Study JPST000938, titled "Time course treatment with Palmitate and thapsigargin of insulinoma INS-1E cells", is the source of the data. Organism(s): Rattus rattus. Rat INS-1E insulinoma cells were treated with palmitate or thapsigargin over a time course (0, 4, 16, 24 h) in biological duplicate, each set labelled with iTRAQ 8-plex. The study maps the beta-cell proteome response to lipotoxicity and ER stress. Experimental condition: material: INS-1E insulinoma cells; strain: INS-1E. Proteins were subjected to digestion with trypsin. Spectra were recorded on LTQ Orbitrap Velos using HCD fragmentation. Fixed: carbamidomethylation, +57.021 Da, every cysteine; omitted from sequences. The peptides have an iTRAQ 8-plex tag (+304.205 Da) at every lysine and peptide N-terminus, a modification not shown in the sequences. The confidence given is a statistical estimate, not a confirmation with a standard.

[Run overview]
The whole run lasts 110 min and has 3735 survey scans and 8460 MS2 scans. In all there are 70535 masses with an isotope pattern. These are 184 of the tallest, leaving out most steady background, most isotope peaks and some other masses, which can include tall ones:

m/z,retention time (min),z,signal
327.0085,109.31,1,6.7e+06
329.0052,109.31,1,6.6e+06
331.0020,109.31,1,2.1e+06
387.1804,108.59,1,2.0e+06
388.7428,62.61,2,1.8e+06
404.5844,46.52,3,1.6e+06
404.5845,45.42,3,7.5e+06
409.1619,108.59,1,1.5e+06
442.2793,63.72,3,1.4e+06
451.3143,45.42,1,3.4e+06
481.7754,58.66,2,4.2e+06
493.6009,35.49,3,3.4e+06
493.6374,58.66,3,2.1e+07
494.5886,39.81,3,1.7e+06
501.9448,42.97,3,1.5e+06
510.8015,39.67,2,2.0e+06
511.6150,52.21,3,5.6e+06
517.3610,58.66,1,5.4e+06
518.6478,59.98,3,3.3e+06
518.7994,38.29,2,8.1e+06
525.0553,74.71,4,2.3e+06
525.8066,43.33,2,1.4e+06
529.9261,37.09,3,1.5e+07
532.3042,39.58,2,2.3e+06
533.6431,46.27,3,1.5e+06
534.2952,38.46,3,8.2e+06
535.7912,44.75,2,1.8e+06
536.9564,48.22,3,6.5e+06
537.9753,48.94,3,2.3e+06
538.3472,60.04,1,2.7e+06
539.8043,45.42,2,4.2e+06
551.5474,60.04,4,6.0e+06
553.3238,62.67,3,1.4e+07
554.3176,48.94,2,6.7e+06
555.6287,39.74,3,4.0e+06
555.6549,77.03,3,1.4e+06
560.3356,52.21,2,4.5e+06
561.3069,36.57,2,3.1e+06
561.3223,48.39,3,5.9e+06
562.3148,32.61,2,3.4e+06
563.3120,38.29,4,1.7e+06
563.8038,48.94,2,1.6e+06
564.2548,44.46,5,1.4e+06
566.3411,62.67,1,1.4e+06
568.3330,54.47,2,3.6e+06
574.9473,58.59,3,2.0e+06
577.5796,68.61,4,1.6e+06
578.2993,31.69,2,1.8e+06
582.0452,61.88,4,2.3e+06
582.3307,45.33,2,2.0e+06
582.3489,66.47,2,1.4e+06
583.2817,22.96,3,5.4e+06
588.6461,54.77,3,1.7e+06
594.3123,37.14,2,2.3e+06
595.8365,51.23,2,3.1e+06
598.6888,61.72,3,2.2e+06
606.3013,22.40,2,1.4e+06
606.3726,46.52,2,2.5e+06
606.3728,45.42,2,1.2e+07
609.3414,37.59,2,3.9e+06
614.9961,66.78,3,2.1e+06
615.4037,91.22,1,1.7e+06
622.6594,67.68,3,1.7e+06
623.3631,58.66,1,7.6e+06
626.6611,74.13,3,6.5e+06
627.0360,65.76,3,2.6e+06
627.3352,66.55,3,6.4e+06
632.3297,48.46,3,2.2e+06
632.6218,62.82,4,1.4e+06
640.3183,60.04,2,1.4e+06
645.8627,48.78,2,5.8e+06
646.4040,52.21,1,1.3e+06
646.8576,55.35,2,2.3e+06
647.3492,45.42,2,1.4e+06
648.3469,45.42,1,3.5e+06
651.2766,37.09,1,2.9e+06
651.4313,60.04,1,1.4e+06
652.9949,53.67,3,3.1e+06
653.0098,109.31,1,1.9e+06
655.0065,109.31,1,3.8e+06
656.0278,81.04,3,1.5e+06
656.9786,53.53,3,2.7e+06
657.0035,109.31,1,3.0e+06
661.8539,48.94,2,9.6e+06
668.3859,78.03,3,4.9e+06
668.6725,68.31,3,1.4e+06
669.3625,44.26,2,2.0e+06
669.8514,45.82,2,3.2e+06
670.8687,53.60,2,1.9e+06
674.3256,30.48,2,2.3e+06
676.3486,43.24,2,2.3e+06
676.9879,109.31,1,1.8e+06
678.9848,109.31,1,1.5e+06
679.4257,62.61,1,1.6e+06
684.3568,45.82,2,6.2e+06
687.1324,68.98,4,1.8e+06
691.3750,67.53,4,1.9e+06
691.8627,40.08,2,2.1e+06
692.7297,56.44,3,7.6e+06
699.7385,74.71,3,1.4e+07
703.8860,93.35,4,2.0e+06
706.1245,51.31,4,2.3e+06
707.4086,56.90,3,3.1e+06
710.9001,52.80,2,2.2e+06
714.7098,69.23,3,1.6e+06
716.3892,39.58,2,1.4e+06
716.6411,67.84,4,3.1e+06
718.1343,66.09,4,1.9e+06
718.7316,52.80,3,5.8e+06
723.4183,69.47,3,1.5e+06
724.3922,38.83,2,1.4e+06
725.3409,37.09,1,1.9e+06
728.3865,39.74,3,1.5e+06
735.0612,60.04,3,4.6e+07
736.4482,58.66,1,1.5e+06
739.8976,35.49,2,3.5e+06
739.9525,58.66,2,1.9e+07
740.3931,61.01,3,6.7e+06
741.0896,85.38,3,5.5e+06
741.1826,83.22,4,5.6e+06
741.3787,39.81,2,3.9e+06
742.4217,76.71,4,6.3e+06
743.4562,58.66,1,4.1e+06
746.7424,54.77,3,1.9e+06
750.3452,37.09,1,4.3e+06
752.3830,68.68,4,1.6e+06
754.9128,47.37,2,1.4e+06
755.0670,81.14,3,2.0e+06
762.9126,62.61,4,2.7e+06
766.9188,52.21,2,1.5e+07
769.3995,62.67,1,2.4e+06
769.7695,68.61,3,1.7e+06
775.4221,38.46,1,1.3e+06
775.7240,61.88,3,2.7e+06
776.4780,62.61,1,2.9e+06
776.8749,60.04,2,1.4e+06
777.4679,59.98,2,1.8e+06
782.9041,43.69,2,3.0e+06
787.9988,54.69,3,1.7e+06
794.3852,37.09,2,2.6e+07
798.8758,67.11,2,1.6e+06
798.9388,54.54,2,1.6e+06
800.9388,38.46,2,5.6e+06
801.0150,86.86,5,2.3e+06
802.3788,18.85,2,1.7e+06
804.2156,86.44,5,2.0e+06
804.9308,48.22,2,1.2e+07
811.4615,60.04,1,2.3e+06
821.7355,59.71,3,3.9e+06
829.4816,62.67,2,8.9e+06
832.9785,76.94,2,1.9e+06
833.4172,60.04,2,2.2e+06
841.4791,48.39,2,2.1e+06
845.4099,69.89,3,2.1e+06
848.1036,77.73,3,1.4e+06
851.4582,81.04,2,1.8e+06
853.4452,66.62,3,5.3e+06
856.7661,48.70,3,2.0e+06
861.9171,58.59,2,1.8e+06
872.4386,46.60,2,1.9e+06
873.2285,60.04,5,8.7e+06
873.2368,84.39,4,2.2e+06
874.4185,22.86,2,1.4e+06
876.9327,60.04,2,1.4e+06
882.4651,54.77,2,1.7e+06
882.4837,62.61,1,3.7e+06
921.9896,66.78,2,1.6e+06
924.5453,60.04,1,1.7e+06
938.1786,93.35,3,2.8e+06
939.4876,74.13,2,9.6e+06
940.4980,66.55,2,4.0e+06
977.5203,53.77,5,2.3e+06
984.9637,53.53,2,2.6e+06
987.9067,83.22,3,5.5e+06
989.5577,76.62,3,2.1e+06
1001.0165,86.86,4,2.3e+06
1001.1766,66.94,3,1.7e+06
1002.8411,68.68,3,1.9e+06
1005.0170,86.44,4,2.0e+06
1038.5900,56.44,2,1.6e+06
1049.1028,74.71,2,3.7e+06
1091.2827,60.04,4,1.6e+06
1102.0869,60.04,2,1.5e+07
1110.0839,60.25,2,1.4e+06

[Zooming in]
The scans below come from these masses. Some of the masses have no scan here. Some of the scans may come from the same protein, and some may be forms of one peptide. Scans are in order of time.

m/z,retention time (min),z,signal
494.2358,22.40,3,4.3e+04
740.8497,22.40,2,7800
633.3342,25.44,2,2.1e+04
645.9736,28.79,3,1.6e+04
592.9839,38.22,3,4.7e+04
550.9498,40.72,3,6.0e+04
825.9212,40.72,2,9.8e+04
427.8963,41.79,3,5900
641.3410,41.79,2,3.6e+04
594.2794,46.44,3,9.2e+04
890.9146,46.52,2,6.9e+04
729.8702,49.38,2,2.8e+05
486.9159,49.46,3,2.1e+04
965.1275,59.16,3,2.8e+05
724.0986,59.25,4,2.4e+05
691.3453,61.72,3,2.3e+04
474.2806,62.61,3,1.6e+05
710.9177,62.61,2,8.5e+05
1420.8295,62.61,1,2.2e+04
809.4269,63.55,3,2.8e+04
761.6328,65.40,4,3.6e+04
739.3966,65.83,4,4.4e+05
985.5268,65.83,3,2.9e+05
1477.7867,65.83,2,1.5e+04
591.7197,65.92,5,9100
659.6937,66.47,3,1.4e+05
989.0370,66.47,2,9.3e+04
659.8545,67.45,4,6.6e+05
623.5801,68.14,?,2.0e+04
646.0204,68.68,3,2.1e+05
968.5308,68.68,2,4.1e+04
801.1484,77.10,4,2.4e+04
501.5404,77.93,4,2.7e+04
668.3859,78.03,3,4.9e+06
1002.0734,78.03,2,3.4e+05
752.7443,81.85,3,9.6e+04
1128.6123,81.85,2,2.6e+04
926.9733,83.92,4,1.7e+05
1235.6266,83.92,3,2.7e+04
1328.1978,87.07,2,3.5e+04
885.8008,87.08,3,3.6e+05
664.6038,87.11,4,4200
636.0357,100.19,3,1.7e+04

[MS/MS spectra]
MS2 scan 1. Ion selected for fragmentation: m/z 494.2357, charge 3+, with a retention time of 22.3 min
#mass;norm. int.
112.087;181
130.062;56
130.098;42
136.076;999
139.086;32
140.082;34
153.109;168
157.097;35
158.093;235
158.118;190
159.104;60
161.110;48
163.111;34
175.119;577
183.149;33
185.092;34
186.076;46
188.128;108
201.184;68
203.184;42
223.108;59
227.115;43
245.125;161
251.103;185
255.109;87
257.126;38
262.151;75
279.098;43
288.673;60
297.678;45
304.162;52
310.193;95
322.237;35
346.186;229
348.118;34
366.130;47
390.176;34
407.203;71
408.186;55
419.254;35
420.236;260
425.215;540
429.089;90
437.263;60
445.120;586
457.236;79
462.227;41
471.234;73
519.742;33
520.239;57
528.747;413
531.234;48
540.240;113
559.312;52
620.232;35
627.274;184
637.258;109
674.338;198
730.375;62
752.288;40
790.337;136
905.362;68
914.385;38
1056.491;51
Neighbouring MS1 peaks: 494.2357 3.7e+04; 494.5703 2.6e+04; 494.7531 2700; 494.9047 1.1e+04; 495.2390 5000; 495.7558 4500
ID: DRDYSDYSR [secure, 99%]
Assigned peaks: immonium Y = 136.076 | y1+ = 175.119 | y3+ = 425.215 | b6++ = 528.747 | b1+ = 420.236 | y1-NH3+ = 158.093 | b3++ = 346.186 | b3-NH3+ = 674.338 | internal YS = 251.103 | y5+ = 627.274 | immonium R-NH3 = 112.087 | y2-NH3+ = 245.125 | y6+ = 790.337 | y4+ = 540.240 | y2+ = 262.151 | b5++ = 471.234 | y3-H2O+ = 407.203 | y7+ = 905.362 | b2++ = 288.673 | internal YS-CO = 223.108 | b6-NH3++ = 520.239 | y3-NH3+ = 408.186 | b2-NH3+ = 559.312 | b6+ = 1056.491 | y8++ = 531.234 | internal DYS = 366.130 | internal DY = 279.098 | b5-H2O++ = 462.227 | internal DYS-H2O = 348.118 | b6-H2O++ = 519.742

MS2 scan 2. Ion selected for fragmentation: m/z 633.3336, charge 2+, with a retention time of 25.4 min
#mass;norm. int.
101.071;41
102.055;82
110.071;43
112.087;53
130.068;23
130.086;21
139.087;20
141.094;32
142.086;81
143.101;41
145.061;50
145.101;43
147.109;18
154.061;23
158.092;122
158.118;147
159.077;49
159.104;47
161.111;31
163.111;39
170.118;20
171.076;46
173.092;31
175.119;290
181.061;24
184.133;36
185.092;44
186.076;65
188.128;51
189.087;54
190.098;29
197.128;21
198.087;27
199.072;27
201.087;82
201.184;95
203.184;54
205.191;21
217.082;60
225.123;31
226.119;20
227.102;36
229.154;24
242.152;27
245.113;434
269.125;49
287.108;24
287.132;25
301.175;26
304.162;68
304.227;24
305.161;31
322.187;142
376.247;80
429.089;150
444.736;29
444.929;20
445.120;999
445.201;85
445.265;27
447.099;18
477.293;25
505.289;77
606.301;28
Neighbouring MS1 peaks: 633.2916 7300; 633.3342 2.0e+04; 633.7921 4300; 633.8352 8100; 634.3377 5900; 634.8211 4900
ID: AELQSEER [probable, 90%]
Assigned peaks: y1+ = 175.119 | y1-NH3+ = 158.092 | immonium E = 102.055 | b1+ = 376.247 | b2+ = 505.289 | y2+ = 304.162 | immonium R-NH3 = 112.087 | immonium Q = 101.071 | y2+ 13C = 305.161 | y2-NH3+ = 287.132 | a2+ = 477.293

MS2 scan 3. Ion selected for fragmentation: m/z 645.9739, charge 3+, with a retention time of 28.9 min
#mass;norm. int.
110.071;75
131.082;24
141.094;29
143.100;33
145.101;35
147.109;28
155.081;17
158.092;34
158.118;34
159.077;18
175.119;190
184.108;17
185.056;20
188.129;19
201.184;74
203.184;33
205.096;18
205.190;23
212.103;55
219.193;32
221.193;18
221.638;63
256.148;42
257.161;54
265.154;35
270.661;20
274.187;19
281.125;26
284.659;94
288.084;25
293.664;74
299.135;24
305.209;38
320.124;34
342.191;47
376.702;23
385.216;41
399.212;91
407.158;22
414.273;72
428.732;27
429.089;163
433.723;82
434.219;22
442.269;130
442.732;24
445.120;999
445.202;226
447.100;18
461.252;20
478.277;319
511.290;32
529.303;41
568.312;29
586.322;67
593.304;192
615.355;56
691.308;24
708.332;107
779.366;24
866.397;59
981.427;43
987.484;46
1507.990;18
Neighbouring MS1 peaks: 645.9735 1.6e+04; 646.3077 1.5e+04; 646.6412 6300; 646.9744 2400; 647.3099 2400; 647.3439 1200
ID: HSGPNSADSAN(deam)DGFVR [secure, 99%]
Assigned peaks: y4+ = 478.277 | y5+ = 593.304 | y1+ = 175.119 | b1+ = 442.269 | y6+ = 708.332 | b3-H2O++ = 284.659 | b5++ = 399.212 | b6-H2O++ = 433.723 | immonium H = 110.071 | b3++ = 293.664 | a1+ = 414.273 | b3+ = 586.322 | b1++ = 221.638 | y8+ = 866.397 | internal PN = 212.103 | y2-NH3+ = 257.161 | b4++ = 342.191 | y9+ = 981.427 | b2-H2O++ = 256.148 | b2+ = 529.303 | cleaved tag = 305.209 | b2++ = 265.154 | y1-NH3+ = 158.092 | internal DGF = 320.124 | b2-H2O+ = 511.290 | b3-H2O+ = 568.312 | internal PNS-H2O = 281.125 | internal N(deam)DG = 288.084 | y7+ = 779.366 | internal PNS = 299.135 | y6-NH3+ = 691.308 | b6++ = 442.732 | internal SA-CO = 131.082 | b6-NH3++ = 434.219 | y4-NH3+ = 461.252 | y2+ = 274.187 | internal SA = 159.077 | internal GF = 205.096 | internal GP = 155.081 | internal PN-CO = 184.108

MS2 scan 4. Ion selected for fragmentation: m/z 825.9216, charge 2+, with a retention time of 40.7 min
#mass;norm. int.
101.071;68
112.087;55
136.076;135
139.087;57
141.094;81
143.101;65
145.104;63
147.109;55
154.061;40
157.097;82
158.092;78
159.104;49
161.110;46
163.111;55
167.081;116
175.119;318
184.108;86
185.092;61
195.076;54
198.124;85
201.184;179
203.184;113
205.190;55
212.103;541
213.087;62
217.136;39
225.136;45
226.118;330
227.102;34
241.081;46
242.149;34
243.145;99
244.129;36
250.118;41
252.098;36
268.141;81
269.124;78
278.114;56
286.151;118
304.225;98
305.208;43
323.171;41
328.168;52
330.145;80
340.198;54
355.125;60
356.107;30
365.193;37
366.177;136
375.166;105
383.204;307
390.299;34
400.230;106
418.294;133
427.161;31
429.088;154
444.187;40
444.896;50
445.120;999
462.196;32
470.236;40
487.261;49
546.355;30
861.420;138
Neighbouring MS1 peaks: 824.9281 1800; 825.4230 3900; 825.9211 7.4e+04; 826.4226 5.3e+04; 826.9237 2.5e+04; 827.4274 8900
ID: LQEDPNYSPQR [secure, 99%]
Assigned peaks: y1+ = 175.119 | y3-NH3+ = 383.204 | y7+ = 861.420 | immonium Y = 136.076 | b1+ = 418.294 | y2-NH3+ = 286.151 | y3+ = 400.230 | internal PNY = 375.166 | y1-NH3+ = 158.092 | immonium Q = 101.071 | immonium R-NH3 = 112.087 | y4+ = 487.261 | cleaved tag = 305.208 | y4-NH3+ = 470.236 | a1+ = 390.299 | internal PNYS = 462.196 | b2+ = 546.355

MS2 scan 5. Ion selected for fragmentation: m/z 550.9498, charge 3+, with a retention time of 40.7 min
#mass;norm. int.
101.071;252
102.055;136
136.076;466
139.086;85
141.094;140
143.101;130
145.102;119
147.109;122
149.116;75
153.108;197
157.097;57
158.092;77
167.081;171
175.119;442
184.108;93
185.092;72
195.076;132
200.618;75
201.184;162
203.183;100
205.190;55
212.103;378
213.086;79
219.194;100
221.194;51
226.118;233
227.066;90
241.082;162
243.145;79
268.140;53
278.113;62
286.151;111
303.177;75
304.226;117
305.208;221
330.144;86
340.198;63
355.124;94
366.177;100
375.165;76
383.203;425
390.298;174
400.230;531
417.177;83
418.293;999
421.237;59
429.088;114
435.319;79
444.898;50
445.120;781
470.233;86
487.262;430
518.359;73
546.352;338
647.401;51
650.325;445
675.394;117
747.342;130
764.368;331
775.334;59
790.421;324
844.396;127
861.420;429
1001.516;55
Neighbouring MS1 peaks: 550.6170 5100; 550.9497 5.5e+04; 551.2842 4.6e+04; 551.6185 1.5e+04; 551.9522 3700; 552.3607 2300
The same neutral mass as scan 4, in a different charge state and at about the same time. Recurring here: that scan's b1+, b2+, y1+, y3+, y4+ and y7+.
ID: LQEDPNYSPQR [secure, 99%]
Assigned peaks: b1+ = 418.293 | y3+ = 400.230 | immonium Y = 136.076 | y5+ = 650.325 | y1+ = 175.119 | y4+ = 487.262 | y7+ = 861.420 | y3-NH3+ = 383.203 | internal PN = 212.103 | b2+ = 546.352 | y6+ = 764.368 | b4+ = 790.421 | immonium Q = 101.071 | internal PQ = 226.118 | cleaved tag = 305.208 | a1+ = 390.298 | internal SP-H2O = 167.081 | immonium E = 102.055 | y6-NH3+ = 747.342 | y7-NH3+ = 844.396 | b3+ = 675.394 | y2-NH3+ = 286.151 | internal PN-CO = 184.108 | y4-NH3+ = 470.233 | internal DP = 213.086 | y1-NH3+ = 158.092 | internal PNY = 375.165 | y2+ = 303.177 | y3++ = 200.618 | a2+ = 518.359 | internal SP = 185.092 | internal NY = 278.113 | internal SP-CO = 157.097 | b6+ = 1001.516 | a3+ = 647.401

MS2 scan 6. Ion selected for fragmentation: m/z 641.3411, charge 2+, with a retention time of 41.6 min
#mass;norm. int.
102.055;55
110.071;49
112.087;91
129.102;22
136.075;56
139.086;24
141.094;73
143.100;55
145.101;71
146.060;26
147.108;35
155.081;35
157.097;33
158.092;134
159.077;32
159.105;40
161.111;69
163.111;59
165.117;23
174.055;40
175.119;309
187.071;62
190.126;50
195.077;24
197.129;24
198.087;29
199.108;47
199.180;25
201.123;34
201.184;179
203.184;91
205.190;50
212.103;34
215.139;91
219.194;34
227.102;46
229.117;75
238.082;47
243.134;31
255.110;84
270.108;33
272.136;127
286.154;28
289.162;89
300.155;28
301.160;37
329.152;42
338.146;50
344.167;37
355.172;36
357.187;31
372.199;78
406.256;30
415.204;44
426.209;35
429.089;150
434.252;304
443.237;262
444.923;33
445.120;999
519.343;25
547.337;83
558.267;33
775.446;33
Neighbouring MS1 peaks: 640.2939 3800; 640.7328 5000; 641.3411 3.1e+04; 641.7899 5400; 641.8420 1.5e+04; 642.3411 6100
ID: EILDAM(ox)NR [probable, 95%]
Assigned peaks: y1+ = 175.119 | b1+ = 434.252 | y4-CH4SO+ = 443.237 | y1-NH3+ = 158.092 | y2-NH3+ = 272.136 | immonium R-NH3 = 112.087 | y2+ = 289.162 | b2+ = 547.337 | y3-CH4SO+ = 372.199 | immonium E = 102.055 | b4+ = 775.446 | y5-CH4SO+ = 558.267 | a1+ = 406.256 | internal LDA = 300.155 | a2+ = 519.343

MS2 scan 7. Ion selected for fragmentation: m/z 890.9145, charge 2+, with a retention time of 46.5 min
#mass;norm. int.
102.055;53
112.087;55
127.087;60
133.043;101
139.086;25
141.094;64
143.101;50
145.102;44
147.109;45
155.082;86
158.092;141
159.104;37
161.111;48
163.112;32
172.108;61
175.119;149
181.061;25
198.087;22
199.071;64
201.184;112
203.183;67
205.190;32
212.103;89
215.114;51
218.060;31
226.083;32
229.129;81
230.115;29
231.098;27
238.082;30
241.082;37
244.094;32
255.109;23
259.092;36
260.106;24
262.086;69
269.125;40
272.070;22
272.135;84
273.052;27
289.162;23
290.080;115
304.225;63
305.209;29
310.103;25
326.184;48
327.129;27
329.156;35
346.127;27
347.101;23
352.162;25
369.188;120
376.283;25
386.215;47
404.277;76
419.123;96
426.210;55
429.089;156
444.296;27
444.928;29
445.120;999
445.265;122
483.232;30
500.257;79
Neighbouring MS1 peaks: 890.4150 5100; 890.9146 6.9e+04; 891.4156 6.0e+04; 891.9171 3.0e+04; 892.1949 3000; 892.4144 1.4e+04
ID: VCEELGCEGGPGGR [probable, 90%]
Assigned peaks: y1+ = 175.119 | y1-NH3+ = 158.092 | y4-NH3+ = 369.188 | immonium C(cam) = 133.043 | y3-NH3+ = 272.135 | y6+ = 500.257 | b1+ = 404.277 | immonium R-NH3 = 112.087 | y5-NH3+ = 426.210 | immonium E = 102.055 | y2-NH3+ = 215.114 | y4+ = 386.215 | y6-NH3+ = 483.232 | cleaved tag = 305.209 | a1+ = 376.283 | y3+ = 289.162

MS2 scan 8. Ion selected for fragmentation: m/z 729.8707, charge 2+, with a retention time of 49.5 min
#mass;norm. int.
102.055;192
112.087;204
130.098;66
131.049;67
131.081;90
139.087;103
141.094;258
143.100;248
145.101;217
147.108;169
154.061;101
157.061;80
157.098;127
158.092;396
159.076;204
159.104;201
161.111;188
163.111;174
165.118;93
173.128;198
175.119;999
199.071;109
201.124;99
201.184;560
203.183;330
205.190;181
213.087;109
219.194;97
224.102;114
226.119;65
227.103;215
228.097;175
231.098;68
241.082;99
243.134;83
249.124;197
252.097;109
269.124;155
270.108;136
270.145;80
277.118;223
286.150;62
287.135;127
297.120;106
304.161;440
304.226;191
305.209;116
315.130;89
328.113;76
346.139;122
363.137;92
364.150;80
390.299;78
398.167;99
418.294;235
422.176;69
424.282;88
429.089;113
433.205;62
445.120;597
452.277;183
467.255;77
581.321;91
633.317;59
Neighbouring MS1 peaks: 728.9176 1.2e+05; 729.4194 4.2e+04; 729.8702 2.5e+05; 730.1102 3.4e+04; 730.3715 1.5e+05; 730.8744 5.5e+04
ID: FESASSIEER [secure, 99%]
Assigned peaks: y1+ = 175.119 | y2+ = 304.161 | y1-NH3+ = 158.092 | immonium R-NH3 = 112.087 | immonium E = 102.055 | b1+ = 452.277 | y2-NH3+ = 287.135 | cleaved tag = 305.209 | b2+ = 581.321 | a1+ = 424.282 | y2-H2O+ = 286.150 | y3+ = 433.205 | y5+ = 633.317

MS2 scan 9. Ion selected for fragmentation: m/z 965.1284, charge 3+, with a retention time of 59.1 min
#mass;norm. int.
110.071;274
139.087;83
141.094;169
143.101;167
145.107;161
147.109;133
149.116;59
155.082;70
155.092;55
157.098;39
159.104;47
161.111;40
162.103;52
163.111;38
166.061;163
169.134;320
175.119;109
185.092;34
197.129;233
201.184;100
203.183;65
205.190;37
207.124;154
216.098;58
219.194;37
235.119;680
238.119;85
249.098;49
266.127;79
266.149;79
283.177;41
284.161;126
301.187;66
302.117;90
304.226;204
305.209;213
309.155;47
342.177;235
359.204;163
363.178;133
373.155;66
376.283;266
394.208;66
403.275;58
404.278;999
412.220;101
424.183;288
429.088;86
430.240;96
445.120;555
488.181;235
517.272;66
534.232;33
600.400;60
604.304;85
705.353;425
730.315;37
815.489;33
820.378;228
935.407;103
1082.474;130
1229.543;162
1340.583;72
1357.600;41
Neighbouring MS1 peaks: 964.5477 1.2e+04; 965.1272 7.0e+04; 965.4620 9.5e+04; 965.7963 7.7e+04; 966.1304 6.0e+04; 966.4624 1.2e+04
ID: VPVSQPGM(ox)ADPHQFFDDTSSAPSR [secure, 99%]
Assigned peaks: b1+ = 404.278 | y7+ = 705.353 | immonium H = 110.071 | a1+ = 376.283 | y3-NH3+ = 342.177 | internal PGM(ox)AD = 488.181 | y8+ = 820.378 | cleaved tag = 305.209 | y3+ = 359.204 | y11+ = 1229.543 | internal PHQ = 363.178 | y10+ = 1082.474 | internal PVS = 284.161 | y1+ = 175.119 | y9+ = 935.407 | internal PVSQ = 412.220 | y4+ = 430.240 | internal PGM(ox) = 302.117 | y6+ = 604.304 | internal PVS-H2O = 266.149 | y12-NH3+ = 1340.583 | internal PGM(ox)A = 373.155 | y5+ = 517.272 | b3+ = 600.400 | y12+ = 1357.600 | b5+ = 815.489

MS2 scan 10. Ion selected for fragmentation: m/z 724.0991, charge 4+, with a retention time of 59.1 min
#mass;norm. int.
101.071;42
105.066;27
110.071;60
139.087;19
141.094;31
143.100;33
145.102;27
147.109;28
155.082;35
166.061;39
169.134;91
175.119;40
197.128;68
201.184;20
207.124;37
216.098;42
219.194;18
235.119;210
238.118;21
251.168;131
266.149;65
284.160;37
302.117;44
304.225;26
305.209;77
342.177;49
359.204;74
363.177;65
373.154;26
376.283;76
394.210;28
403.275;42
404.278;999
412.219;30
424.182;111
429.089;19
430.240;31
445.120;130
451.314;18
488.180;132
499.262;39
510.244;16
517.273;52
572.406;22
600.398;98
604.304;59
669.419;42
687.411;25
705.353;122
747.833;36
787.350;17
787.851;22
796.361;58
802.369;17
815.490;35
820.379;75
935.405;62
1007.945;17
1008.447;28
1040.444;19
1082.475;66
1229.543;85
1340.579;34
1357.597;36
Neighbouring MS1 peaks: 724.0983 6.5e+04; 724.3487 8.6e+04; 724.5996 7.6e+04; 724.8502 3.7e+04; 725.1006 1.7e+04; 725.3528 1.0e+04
The same neutral mass as scan 9, at another charge and at about the same time. Recurring here: that scan's y5+, y6+, y7+, y8+, y9+, y10+, y11+ and y12+.
ID: VPVSQPGM(ox)ADPHQFFDDTSSAPSR [secure, 99%]
Assigned peaks: b1+ = 404.278 | internal PH = 235.119 | internal PGM(ox)AD = 488.180 | y7+ = 705.353 | b3+ = 600.398 | internal PV-CO = 169.134 | y11+ = 1229.543 | cleaved tag = 305.209 | a1+ = 376.283 | y8+ = 820.379 | y3+ = 359.204 | internal PV = 197.128 | y10+ = 1082.475 | internal PVS-H2O = 266.149 | internal PHQ = 363.177 | y9+ = 935.405 | immonium H = 110.071 | y6+ = 604.304 | y14++ = 796.361 | y5+ = 517.273 | y3-NH3+ = 342.177 | internal PGM(ox) = 302.117 | b4-H2O+ = 669.419 | immonium Q = 101.071 | internal SQ = 216.098 | y1+ = 175.119 | y5-H2O+ = 499.262 | internal PVS = 284.160 | internal PH-CO = 207.124 | y13++ = 747.833 | y12+ = 1357.597 | internal PG = 155.082 | b5+ = 815.490 | y12-NH3+ = 1340.579 | y4+ = 430.240 | internal PVSQ = 412.219 | internal PGM(ox)A = 373.154 | y14-NH3++ = 787.851 | a3+ = 572.406 | y8-H2O+ = 802.369 | y14-H2O++ = 787.350 | internal PHQF = 510.244

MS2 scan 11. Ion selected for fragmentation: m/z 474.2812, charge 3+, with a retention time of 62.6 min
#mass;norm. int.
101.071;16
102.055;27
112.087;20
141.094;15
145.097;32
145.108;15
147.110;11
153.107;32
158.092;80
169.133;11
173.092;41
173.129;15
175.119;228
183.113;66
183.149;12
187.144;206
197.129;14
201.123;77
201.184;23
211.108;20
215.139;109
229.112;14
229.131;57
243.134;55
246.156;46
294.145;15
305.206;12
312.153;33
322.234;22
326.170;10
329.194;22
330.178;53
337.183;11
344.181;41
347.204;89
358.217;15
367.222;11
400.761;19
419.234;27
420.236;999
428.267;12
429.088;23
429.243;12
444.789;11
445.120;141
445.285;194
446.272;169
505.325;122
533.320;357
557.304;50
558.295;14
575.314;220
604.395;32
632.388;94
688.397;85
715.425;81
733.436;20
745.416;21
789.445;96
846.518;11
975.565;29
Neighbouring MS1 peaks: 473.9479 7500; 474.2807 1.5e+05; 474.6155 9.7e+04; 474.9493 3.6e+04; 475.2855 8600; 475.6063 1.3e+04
ID: DLVTLEVTAR [secure, 99%]
Assigned peaks: b1+ = 420.236 | b2+ = 533.320 | y1+ = 175.119 | y5+ = 575.314 | internal TL-CO = 187.144 | y4+ = 446.272 | a2+ = 505.325 | internal TL = 215.139 | y7+ = 789.445 | b3+ = 632.388 | y3+ = 347.204 | y6+ = 688.397 | b4-H2O+ = 715.425 | y1-NH3+ = 158.092 | internal VT = 201.123 | internal VT-H2O = 183.113 | y2-NH3+ = 229.131 | internal LE = 243.134 | y3-NH3+ = 330.178 | y5-H2O+ = 557.304 | y2+ = 246.156 | internal TLE = 344.181 | internal TA = 173.092 | internal TA-CO = 145.097 | a3+ = 604.395 | b6+ = 975.565 | immonium E = 102.055 | y3-H2O+ = 329.194 | b4+ = 733.436 | immonium R-NH3 = 112.087 | internal VT-CO = 173.129 | internal TL-H2O = 197.129 | y4-H2O+ = 428.267 | y4-NH3+ = 429.243 | b5+ = 846.518 | internal TLE-H2O = 326.170

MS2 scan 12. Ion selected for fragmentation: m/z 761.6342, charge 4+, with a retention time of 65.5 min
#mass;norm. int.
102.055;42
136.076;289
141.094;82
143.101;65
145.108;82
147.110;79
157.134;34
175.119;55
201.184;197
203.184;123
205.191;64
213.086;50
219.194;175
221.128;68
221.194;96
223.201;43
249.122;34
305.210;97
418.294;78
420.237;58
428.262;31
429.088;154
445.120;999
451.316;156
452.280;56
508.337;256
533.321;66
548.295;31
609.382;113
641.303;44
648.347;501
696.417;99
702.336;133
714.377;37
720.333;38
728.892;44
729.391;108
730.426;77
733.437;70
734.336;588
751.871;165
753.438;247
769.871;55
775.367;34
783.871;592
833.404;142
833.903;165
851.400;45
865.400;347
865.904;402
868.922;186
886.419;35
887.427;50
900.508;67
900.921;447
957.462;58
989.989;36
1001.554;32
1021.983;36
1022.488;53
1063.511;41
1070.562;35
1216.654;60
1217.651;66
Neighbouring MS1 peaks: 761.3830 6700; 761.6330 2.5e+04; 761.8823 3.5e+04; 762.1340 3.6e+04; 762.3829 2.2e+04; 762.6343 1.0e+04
ID: GGEATRM(ox)EEGEVYAIETFGSTGK [secure, 99%]
Assigned peaks: b12++ = 783.871 | b11++ = 734.336 | b14++ = 900.921 | b13++ 13C = 865.904 | b13++ = 865.400 | immonium Y = 136.076 | y2+ = 508.337 | y5+ = 753.438 | y1+ = 451.316 | y3+ = 609.382 | y4+ = 696.417 | cleaved tag = 305.210 | y6+ = 900.508 | b15++ = 957.462 | b16++ 13C = 1022.488 | b9++ = 641.303 | immonium E = 102.055 | b16++ = 1021.983 | y7+ = 1001.554 | b3+ = 548.295

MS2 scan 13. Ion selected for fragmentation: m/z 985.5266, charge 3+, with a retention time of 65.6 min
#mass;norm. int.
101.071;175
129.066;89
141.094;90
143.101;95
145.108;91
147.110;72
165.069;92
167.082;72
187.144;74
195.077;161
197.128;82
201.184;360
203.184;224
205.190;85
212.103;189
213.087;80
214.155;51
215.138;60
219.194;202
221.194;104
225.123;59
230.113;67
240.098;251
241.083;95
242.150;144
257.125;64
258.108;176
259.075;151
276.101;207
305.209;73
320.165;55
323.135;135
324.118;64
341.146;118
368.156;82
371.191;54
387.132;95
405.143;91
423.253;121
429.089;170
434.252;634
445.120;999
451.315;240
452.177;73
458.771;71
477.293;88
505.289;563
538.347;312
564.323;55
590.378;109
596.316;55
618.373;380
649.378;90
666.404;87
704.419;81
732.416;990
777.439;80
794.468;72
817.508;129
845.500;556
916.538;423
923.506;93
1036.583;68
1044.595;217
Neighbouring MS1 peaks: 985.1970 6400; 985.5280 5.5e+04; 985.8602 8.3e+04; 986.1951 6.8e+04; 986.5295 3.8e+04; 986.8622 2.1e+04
ID: EALNLAQM(ox)QEQTLQLEQQSK [secure, 99%]
Assigned peaks: b4+ = 732.416 | b1+ = 434.252 | b2+ = 505.289 | b5+ = 845.500 | b6+ = 916.538 | b3+ = 618.373 | y2+ = 538.347 | internal QE-H2O = 240.098 | y1+ = 451.315 | b7+ = 1044.595 | internal QM(ox) = 276.101 | internal QT-H2O = 212.103 | internal QE = 258.108 | immonium Q = 101.071 | internal LQ = 242.150 | a5+ = 817.508 | a3+ = 590.378 | internal M(ox)QE-H2O = 387.132 | y5+ = 923.506 | internal M(ox)QE = 405.143 | y3-NH3+ = 649.378 | a2+ = 477.293 | y3+ = 666.404 | internal TL-H2O = 197.128 | a4+ = 704.419 | y4-NH3+ = 777.439 | internal TL-CO = 187.144 | cleaved tag = 305.209 | y4+ = 794.468 | y6+ = 1036.583 | internal QT = 230.113 | internal QQ = 257.125 | internal TL = 215.138 | internal QLE = 371.191 | internal LQ-CO = 214.155

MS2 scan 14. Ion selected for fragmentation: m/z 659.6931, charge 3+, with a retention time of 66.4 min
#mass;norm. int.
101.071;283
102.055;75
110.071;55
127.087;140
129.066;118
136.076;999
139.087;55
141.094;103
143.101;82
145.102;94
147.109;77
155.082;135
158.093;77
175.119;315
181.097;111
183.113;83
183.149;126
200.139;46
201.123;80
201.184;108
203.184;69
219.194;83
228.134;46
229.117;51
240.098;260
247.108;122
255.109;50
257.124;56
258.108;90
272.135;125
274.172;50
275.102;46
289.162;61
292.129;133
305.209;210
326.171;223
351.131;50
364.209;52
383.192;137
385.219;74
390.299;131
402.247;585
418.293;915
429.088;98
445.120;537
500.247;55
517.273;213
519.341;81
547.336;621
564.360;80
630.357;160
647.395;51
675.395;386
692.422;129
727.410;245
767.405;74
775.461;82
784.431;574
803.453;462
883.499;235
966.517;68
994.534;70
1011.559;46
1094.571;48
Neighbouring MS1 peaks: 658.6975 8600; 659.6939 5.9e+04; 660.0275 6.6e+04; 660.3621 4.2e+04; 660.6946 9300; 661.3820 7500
ID: IEQQYQVGPLDLNR [secure, 99%]
Assigned peaks: immonium Y = 136.076 | b1+ = 418.293 | b2+ = 547.336 | y3+ = 402.247 | y7+ = 784.431 | b4+ = 803.453 | b3+ = 675.395 | y1+ = 175.119 | immonium Q = 101.071 | internal EQ-H2O = 240.098 | y6+ = 727.410 | y8+ = 883.499 | internal PLD = 326.171 | y4+ = 517.273 | cleaved tag = 305.209 | y5+ = 630.357 | internal GP-CO = 127.087 | internal GPLD = 383.192 | internal GP = 155.082 | internal QY = 292.129 | a1+ = 390.299 | y2-NH3+ = 272.135 | internal EQ = 258.108 | a4+ = 775.461 | a2+ = 519.341 | internal LD-CO = 201.123 | y1-NH3+ = 158.093 | immonium E = 102.055 | y3-NH3+ = 385.219 | y7-NH3+ = 767.405 | y9-NH3+ = 994.534 | b5+ = 966.517 | y2+ = 289.162 | internal QQ = 257.124 | y4-NH3+ = 500.247 | y6++ = 364.209 | internal LD = 229.117 | a3+ = 647.395 | b6+ = 1094.571 | internal QV = 228.134 | y9+ = 1011.559 | internal QV-CO = 200.139

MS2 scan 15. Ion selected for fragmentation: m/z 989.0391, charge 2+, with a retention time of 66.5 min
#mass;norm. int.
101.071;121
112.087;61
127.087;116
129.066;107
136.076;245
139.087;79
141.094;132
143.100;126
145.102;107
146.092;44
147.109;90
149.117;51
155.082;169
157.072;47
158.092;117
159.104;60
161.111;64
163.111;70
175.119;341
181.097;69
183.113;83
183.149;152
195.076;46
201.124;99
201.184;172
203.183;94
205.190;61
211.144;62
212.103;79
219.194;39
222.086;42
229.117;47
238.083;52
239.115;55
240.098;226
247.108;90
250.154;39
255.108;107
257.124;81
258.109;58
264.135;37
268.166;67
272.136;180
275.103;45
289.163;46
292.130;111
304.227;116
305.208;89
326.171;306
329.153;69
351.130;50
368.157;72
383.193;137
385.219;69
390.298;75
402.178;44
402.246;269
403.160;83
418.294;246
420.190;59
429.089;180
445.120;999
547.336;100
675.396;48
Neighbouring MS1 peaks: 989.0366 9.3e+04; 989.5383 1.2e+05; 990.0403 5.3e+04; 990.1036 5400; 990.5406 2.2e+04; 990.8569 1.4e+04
Same neutral mass as scan 14, at another charge and at about the same time. Recurring here: scan 14's b1+, b2+, b3+, y1+, y2+ and y3+.
ID: IEQQYQVGPLDLNR [probable, 90%]
Assigned peaks: y1+ = 175.119 | internal PLD = 326.171 | y3+ = 402.246 | b1+ = 418.294 | immonium Y = 136.076 | y2-NH3+ = 272.136 | internal GPLD = 383.193 | immonium Q = 101.071 | y1-NH3+ = 158.092 | b2+ = 547.336 | cleaved tag = 305.208 | a1+ = 390.298 | y3-NH3+ = 385.219 | internal GPL = 268.166 | immonium R-NH3 = 112.087 | internal QQY = 420.190 | b3+ = 675.396 | y2+ = 289.163

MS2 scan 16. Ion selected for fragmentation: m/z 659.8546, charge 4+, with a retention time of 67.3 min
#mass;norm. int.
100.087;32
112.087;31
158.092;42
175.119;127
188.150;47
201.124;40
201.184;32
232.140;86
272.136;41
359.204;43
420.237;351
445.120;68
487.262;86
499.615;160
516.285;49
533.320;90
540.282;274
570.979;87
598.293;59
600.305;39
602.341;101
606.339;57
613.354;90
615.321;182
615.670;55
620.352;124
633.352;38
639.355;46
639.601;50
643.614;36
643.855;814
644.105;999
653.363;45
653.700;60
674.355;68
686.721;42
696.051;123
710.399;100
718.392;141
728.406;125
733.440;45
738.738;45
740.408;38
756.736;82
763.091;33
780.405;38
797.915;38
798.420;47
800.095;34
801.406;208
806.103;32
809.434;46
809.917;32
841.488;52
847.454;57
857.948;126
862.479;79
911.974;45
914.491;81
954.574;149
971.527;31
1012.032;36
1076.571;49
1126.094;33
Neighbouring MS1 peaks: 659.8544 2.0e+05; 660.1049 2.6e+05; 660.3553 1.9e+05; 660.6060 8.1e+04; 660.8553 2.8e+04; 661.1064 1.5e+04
ID: unknown

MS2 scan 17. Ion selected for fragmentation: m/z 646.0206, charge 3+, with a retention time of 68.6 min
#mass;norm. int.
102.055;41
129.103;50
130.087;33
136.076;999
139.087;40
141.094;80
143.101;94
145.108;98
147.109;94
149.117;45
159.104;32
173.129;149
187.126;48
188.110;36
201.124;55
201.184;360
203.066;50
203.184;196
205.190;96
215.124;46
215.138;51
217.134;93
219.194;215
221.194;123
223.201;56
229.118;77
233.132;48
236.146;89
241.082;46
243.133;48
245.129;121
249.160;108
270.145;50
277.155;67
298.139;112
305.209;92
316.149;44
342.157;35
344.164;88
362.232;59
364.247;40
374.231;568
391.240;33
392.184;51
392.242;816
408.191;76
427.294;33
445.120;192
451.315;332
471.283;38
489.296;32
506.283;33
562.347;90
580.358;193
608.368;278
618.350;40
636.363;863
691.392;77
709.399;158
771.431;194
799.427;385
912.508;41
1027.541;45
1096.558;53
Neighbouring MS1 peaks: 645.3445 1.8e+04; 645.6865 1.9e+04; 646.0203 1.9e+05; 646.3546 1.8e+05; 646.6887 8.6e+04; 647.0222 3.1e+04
ID: SPFYLDSLEEK [secure, 99%]
Assigned peaks: immonium Y = 136.076 | b3+ = 636.363 | b1+ = 392.242 | b4+ = 799.427 | y1+ = 451.315 | a3+ = 608.368 | a4+ = 771.431 | y2+ = 580.358 | y3+ = 709.399 | internal SL-CO = 173.129 | internal PF = 245.129 | internal LDS-H2O = 298.139 | internal YL-CO = 249.160 | internal PF-CO = 217.134 | cleaved tag = 305.209 | y2-H2O+ = 562.347 | y3-H2O+ = 691.392 | internal LD = 229.118 | internal PFY = 408.191 | internal YL = 277.155 | internal SL = 201.124 | b7-H2O+ = 1096.558 | internal YLD = 392.184 | internal LE-CO = 215.138 | internal DS = 203.066 | internal LE = 243.133 | b6+ = 1027.541 | internal LDS = 316.149 | immonium E = 102.055 | b5+ = 912.508 | b3-H2O+ = 618.350 | a1+ = 364.247 | b2-H2O+ = 471.283 | b2+ = 489.296

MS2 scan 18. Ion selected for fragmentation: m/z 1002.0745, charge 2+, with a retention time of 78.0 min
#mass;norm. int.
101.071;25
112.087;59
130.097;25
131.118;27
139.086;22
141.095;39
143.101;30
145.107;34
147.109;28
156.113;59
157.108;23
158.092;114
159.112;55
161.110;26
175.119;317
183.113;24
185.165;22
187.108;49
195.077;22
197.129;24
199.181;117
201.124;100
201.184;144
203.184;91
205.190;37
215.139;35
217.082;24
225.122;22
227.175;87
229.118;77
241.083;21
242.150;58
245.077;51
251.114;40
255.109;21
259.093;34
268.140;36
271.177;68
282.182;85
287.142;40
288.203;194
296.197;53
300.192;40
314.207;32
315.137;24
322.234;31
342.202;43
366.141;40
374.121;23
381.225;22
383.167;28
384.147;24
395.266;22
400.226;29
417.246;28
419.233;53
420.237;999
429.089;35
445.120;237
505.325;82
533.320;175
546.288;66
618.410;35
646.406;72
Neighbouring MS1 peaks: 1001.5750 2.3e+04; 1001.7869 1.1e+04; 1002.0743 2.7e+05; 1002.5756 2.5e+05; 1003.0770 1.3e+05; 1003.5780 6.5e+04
ID: DLILSVLQRDEELR [secure, 99%]
Assigned peaks: b1+ = 420.237 | y1+ = 175.119 | y2+ = 288.203 | b2+ = 533.320 | internal LI-CO = 199.181 | y1-NH3+ = 158.092 | internal LS = 201.124 | internal LI = 227.175 | internal LSV-H2O = 282.182 | a2+ = 505.325 | b3+ = 646.406 | y2-NH3+ = 271.177 | y4+ = 546.288 | immonium R-NH3 = 112.087 | internal LQ = 242.150 | internal SV-CO = 159.112 | internal ILS-H2O = 296.197 | internal DE = 245.077 | internal SV = 187.108 | internal LSV = 300.192 | a3+ = 618.410 | internal EE = 259.093 | internal ILS = 314.207 | y3+ = 417.246 | immonium Q = 101.071 | internal LS-H2O = 183.113 | internal DE-CO = 217.082 | y1-H2O+ = 157.108 | internal DEE = 374.121 | internal EE-H2O = 241.083

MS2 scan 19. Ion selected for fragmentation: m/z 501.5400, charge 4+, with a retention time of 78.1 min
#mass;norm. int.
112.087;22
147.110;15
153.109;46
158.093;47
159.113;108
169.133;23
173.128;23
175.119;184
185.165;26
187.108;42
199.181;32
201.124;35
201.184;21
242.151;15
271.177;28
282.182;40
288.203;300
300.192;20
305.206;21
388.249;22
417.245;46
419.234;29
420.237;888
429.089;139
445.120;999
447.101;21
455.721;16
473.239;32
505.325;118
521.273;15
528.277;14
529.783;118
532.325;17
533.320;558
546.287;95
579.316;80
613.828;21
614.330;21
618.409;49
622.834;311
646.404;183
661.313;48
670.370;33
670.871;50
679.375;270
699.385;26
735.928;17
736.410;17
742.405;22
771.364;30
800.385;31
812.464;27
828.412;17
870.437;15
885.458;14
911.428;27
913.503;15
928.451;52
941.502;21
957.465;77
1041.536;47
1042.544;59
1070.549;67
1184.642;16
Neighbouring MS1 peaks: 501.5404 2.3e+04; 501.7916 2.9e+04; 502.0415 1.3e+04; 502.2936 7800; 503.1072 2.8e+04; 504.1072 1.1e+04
Same neutral mass as scan 18, at another charge and at about the same time. Recurring here: scan 18's b1+, b2+, b3+, y1+, y2+, y3+ and y4+.
ID: DLILSVLQRDEELR [secure, 99%]
Assigned peaks: b1+ = 420.237 | b2+ = 533.320 | y10++ = 622.834 | y2+ = 288.203 | y11++ = 679.375 | y1+ = 175.119 | b3+ = 646.404 | y8++ = 529.783 | a2+ = 505.325 | internal SV-CO = 159.113 | y4+ = 546.287 | y9++ = 579.316 | y8-NH3+ 13C = 1042.544 | y7-NH3+ = 928.451 | y11-H2O++ 13C = 670.871 | a3+ = 618.409 | y5+ = 661.313 | y8-NH3+ = 1041.536 | y1-NH3+ = 158.093 | y3+ = 417.245 | internal SV = 187.108 | internal LSV-H2O = 282.182 | internal LS = 201.124 | y11-H2O++ = 670.370 | y7++ = 473.239 | y6-NH3+ = 800.385 | y2-NH3+ = 271.177 | internal LS-CO = 173.128 | immonium R-NH3 = 112.087 | y10-H2O++ 13C = 614.330 | y10-H2O++ = 613.828 | internal LSV = 300.192 | y8-NH3++ = 521.273 | internal LQ = 242.151 | y4-H2O+ = 528.277

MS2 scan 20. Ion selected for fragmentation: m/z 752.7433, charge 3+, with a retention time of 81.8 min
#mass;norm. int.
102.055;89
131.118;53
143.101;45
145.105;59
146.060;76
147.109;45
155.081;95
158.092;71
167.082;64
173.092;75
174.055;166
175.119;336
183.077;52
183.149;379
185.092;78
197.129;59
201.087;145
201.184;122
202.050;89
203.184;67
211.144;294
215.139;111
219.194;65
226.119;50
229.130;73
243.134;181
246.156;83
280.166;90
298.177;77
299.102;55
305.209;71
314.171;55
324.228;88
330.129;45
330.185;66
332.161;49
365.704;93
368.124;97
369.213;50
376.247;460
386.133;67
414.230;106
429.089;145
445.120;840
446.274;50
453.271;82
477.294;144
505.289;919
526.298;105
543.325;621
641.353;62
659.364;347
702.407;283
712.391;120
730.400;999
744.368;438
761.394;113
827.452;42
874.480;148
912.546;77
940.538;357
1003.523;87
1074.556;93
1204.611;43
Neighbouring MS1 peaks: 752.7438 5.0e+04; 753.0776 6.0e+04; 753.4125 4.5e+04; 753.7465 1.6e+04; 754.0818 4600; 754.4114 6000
ID: AEPGAPLLEAELW(diox)PSLAR [probable, 90%]
Assigned peaks: b5+ = 730.400 | b2+ = 505.289 | y5+ = 543.325 | b1+ = 376.247 | y6-NH3+ = 744.368 | internal PL-CO = 183.149 | b7+ = 940.538 | b4+ = 659.364 | y1+ = 175.119 | internal PL = 211.144 | a5+ = 702.407 | internal LE = 243.134 | y7+ = 874.480 | internal EA = 201.087 | a2+ = 477.294 | b5-H2O+ = 712.391 | y6+ = 761.394 | internal LE-CO = 215.139 | y5-NH3+ = 526.298 | internal PG = 155.081 | y9+ = 1074.556 | internal PSL-H2O = 280.166 | immonium E = 102.055 | internal PLL = 324.228 | y8+ = 1003.523 | y2+ = 246.156 | internal PLLE = 453.271 | internal PS = 185.092 | a7+ = 912.546 | internal PSL = 298.177 | internal EA-CO = 173.092 | y2-NH3+ = 229.130 | y1-NH3+ = 158.092 | cleaved tag = 305.209 | internal PS-H2O = 167.082 | b4-H2O+ = 641.353 | internal LEA = 314.171 | internal EA-H2O = 183.077 | internal PGA = 226.119 | y4+ = 446.274 | internal PSLA = 369.213 | internal LW(diox) = 332.161 | internal EAE = 330.129 | b6+ = 827.452

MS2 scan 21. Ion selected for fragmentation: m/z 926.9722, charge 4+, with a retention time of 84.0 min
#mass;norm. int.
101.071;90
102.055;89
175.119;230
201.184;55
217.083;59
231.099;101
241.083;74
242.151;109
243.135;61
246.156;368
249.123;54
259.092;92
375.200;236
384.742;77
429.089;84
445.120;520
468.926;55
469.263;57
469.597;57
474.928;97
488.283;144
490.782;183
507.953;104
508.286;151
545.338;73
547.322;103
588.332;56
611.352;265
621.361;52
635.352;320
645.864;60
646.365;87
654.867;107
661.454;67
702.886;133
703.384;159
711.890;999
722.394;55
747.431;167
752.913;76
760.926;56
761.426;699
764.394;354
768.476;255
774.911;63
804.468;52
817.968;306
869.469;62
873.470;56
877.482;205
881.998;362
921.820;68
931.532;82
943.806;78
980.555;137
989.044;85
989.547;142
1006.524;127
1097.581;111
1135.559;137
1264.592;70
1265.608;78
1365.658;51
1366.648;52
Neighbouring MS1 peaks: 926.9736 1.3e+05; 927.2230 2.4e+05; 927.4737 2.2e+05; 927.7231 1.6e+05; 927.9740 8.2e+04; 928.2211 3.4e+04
ID: GRLHPDLQSNVLQVDSEFTEEEIEFLEAR [secure, 99%]
Assigned peaks: b10++ = 711.890 | b11++ = 761.426 | y2+ = 246.156 | b13++ = 881.998 | y6+ = 764.394 | y5+ = 635.352 | b12++ = 817.968 | b8++ = 611.352 | b4+ = 768.476 | y3+ = 375.200 | y1+ = 175.119 | y7+ = 877.482 | b6++ = 490.782 | b10-NH3++ = 703.384 | b11+++ 13C = 508.286 | y4+ = 488.283 | b15++ 13C = 989.547 | b6+ = 980.555 | y9+ = 1135.559 | b10-H2O++ = 702.886 | y8+ = 1006.524 | internal LQ = 242.151 | b9++ = 654.867 | b11+++ = 507.953 | b7++ = 547.322 | internal TE = 231.099 | b10+++ = 474.928 | internal EE = 259.092 | immonium Q = 101.071 | immonium E = 102.055 | b9-NH3++ = 646.365 | b15++ = 989.044 | b14++ = 931.532 | y10+ 13C = 1265.608 | b4++ = 384.742 | b11-NH3++ = 752.913 | internal EE-H2O = 241.083 | y10+ = 1264.592 | internal EI = 243.135 | b9-H2O++ = 645.864 | internal SE = 217.083 | b13+++ = 588.332 | internal FT = 249.123 | y11+ 13C = 1366.648 | b14+++ = 621.361 | y11+ = 1365.658

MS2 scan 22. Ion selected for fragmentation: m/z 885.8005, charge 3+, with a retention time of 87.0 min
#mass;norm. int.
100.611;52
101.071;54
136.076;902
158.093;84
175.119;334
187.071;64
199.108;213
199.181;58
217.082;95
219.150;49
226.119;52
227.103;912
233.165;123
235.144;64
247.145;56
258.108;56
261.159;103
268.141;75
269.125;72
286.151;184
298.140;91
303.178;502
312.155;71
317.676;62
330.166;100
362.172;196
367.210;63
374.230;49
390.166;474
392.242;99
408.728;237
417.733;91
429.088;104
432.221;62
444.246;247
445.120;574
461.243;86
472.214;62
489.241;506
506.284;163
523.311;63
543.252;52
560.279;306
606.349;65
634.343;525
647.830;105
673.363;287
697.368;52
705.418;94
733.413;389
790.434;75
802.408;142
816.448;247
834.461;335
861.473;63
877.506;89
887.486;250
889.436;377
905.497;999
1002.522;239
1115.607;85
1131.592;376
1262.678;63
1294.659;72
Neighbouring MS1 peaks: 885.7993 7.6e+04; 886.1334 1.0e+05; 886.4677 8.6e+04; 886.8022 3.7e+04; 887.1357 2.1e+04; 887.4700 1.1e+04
ID: SNQVTAPEYVFLISELAGEQR [secure, 99%]
Assigned peaks: b6+ = 905.497 | internal PE = 227.103 | immonium Y = 136.076 | b3+ = 634.343 | y4+ = 489.241 | y2+ = 303.178 | internal PEY = 390.166 | b4+ = 733.413 | y8+ = 889.436 | b8+ = 1131.592 | b5+ = 834.461 | y1+ = 175.119 | y5+ = 560.279 | y6+ = 673.363 | b6-H2O+ = 887.486 | b5-H2O+ = 816.448 | internal PE-CO = 199.108 | y2-NH3+ = 286.151 | b2+ = 506.284 | y7+ = 802.408 | internal FL-CO = 233.165 | internal FL = 261.159 | internal ISE = 330.166 | b1+ = 392.242 | internal SE = 217.082 | a4+ = 705.418 | internal APE = 298.140 | a6+ = 877.506 | y10+ = 1115.607 | y1-NH3+ = 158.093 | b9+ = 1294.659 | internal ISE-H2O = 312.155 | a3+ = 606.349 | internal GE = 187.071 | y11+ = 1262.678 | y4-NH3+ = 472.214 | y3+ = 432.221 | internal VF = 247.145 | internal EQ = 258.108 | immonium Q = 101.071 | y5-NH3+ = 543.252 | internal VF-CO = 219.150

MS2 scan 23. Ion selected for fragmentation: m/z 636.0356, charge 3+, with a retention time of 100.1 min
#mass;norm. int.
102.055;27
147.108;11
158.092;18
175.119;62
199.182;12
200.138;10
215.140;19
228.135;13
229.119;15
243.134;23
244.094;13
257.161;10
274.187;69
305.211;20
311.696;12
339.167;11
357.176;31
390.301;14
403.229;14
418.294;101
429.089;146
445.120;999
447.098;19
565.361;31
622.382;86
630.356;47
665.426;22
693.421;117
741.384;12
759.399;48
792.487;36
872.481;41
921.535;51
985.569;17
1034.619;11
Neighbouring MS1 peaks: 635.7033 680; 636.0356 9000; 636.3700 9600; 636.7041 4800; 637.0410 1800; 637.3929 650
ID: IFGAVEILENLEVR [secure, 99%]
Assigned peaks: b4+ = 693.421 | b1+ = 418.294 | b3+ = 622.382 | y2+ = 274.187 | y1+ = 175.119 | b6+ = 921.535 | y6+ = 759.399 | y5+ = 630.356 | y7+ = 872.481 | b5+ = 792.487 | internal LEN = 357.176 | b2+ = 565.361 | immonium E = 102.055 | a4+ = 665.426 | cleaved tag = 305.211 | y1-NH3+ = 158.092 | y8+ = 985.569 | a1+ = 390.301 | y3+ = 403.229 | internal GAV = 228.135 | y6-H2O+ = 741.384 | b7+ = 1034.619 | internal LEN-H2O = 339.167 | y2-NH3+ = 257.161

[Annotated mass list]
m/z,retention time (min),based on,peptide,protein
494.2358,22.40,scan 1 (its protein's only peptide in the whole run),DRDYSDYSR,Pre-mRNA-splicing factor CWC22 homolog (A0ABK0LKE9) (rests on one peptide)
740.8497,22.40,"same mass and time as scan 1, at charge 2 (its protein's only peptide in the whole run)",DRDYSDYSR,Pre-mRNA-splicing factor CWC22 homolog (A0ABK0LKE9) (rests on one peptide)
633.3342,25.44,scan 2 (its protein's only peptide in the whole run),AELQSEER,Kmt5a (rests on one peptide)
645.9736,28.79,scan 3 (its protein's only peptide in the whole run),HSGPNSADSAN(deam)DGFVR,Hnrnpf (rests on one peptide)
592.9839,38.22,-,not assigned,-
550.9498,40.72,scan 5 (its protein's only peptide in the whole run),LQEDPNYSPQR,Bag6 (rests on one peptide)
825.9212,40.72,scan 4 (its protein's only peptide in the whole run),LQEDPNYSPQR,Bag6 (rests on one peptide)
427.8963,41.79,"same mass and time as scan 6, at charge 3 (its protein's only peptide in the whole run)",EILDAM(ox)NR,Gk (rests on one peptide)
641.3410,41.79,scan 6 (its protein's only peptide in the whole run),EILDAM(ox)NR,Gk (rests on one peptide)
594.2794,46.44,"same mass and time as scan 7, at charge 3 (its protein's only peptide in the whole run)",VCEELGCEGGPGGR,Dhx29 (rests on one peptide)
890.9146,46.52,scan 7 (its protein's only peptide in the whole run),VCEELGCEGGPGGR,Dhx29 (rests on one peptide)
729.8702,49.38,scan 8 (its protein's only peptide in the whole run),FESASSIEER,Cwf19l2 (rests on one peptide)
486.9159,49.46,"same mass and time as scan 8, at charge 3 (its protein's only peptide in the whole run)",FESASSIEER,Cwf19l2 (rests on one peptide)
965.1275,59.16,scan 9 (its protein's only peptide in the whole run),VPVSQPGM(ox)ADPHQFFDDTSSAPSR,Yif1b (rests on one peptide)
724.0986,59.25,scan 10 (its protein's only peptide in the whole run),VPVSQPGM(ox)ADPHQFFDDTSSAPSR,Yif1b (rests on one peptide)
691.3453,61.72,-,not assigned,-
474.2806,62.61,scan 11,DLVTLEVTAR,Pgghg
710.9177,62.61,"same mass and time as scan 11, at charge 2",DLVTLEVTAR,Pgghg
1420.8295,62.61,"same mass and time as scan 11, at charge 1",DLVTLEVTAR,Pgghg
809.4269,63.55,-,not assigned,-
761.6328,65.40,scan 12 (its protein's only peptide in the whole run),GGEATRM(ox)EEGEVYAIETFGSTGK,Metap2 (rests on one peptide)
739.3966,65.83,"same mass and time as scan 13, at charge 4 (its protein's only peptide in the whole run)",EALNLAQM(ox)QEQTLQLEQQSK,Atad3a (rests on one peptide)
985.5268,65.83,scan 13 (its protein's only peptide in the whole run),EALNLAQM(ox)QEQTLQLEQQSK,Atad3a (rests on one peptide)
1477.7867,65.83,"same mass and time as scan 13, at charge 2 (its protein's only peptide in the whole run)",EALNLAQM(ox)QEQTLQLEQQSK,Atad3a (rests on one peptide)
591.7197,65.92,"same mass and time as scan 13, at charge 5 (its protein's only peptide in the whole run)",EALNLAQM(ox)QEQTLQLEQQSK,Atad3a (rests on one peptide)
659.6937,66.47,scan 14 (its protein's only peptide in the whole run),IEQQYQVGPLDLNR,Man2b2 (rests on one peptide)
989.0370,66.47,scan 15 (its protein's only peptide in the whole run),IEQQYQVGPLDLNR,Man2b2 (rests on one peptide)
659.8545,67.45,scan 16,not assigned,-
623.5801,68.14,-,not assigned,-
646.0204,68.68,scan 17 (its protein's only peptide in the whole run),SPFYLDSLEEK,Srcap (rests on one peptide)
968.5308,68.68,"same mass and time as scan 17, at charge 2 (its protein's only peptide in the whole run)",SPFYLDSLEEK,Srcap (rests on one peptide)
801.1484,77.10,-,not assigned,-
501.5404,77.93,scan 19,DLILSVLQRDEELR,Sytl4
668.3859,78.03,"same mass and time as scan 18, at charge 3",DLILSVLQRDEELR,Sytl4
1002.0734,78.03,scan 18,DLILSVLQRDEELR,Sytl4
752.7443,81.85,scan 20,AEPGAPLLEAELW(diox)PSLAR,Pgghg
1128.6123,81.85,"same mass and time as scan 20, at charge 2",AEPGAPLLEAELW(diox)PSLAR,Pgghg
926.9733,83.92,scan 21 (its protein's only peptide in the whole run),GRLHPDLQSNVLQVDSEFTEEEIEFLEAR,Ggt7 (rests on one peptide)
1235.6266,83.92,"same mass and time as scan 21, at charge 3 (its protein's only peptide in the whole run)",GRLHPDLQSNVLQVDSEFTEEEIEFLEAR,Ggt7 (rests on one peptide)
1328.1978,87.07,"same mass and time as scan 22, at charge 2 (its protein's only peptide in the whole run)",SNQVTAPEYVFLISELAGEQR,Sbno1 (rests on one peptide)
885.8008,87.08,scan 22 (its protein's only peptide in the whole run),SNQVTAPEYVFLISELAGEQR,Sbno1 (rests on one peptide)
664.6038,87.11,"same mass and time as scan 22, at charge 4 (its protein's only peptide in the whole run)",SNQVTAPEYVFLISELAGEQR,Sbno1 (rests on one peptide)
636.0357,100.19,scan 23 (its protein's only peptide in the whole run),IFGAVEILENLEVR,Nup210 (rests on one peptide)

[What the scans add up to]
- Scans 11 and 20: 2 peptides of Protein-glucosylgalactosylhydroxylysine glucosidase (Pgghg, A6HXL9, Rattus norvegicus). These scans cover residues 640-667 of its 697 residues.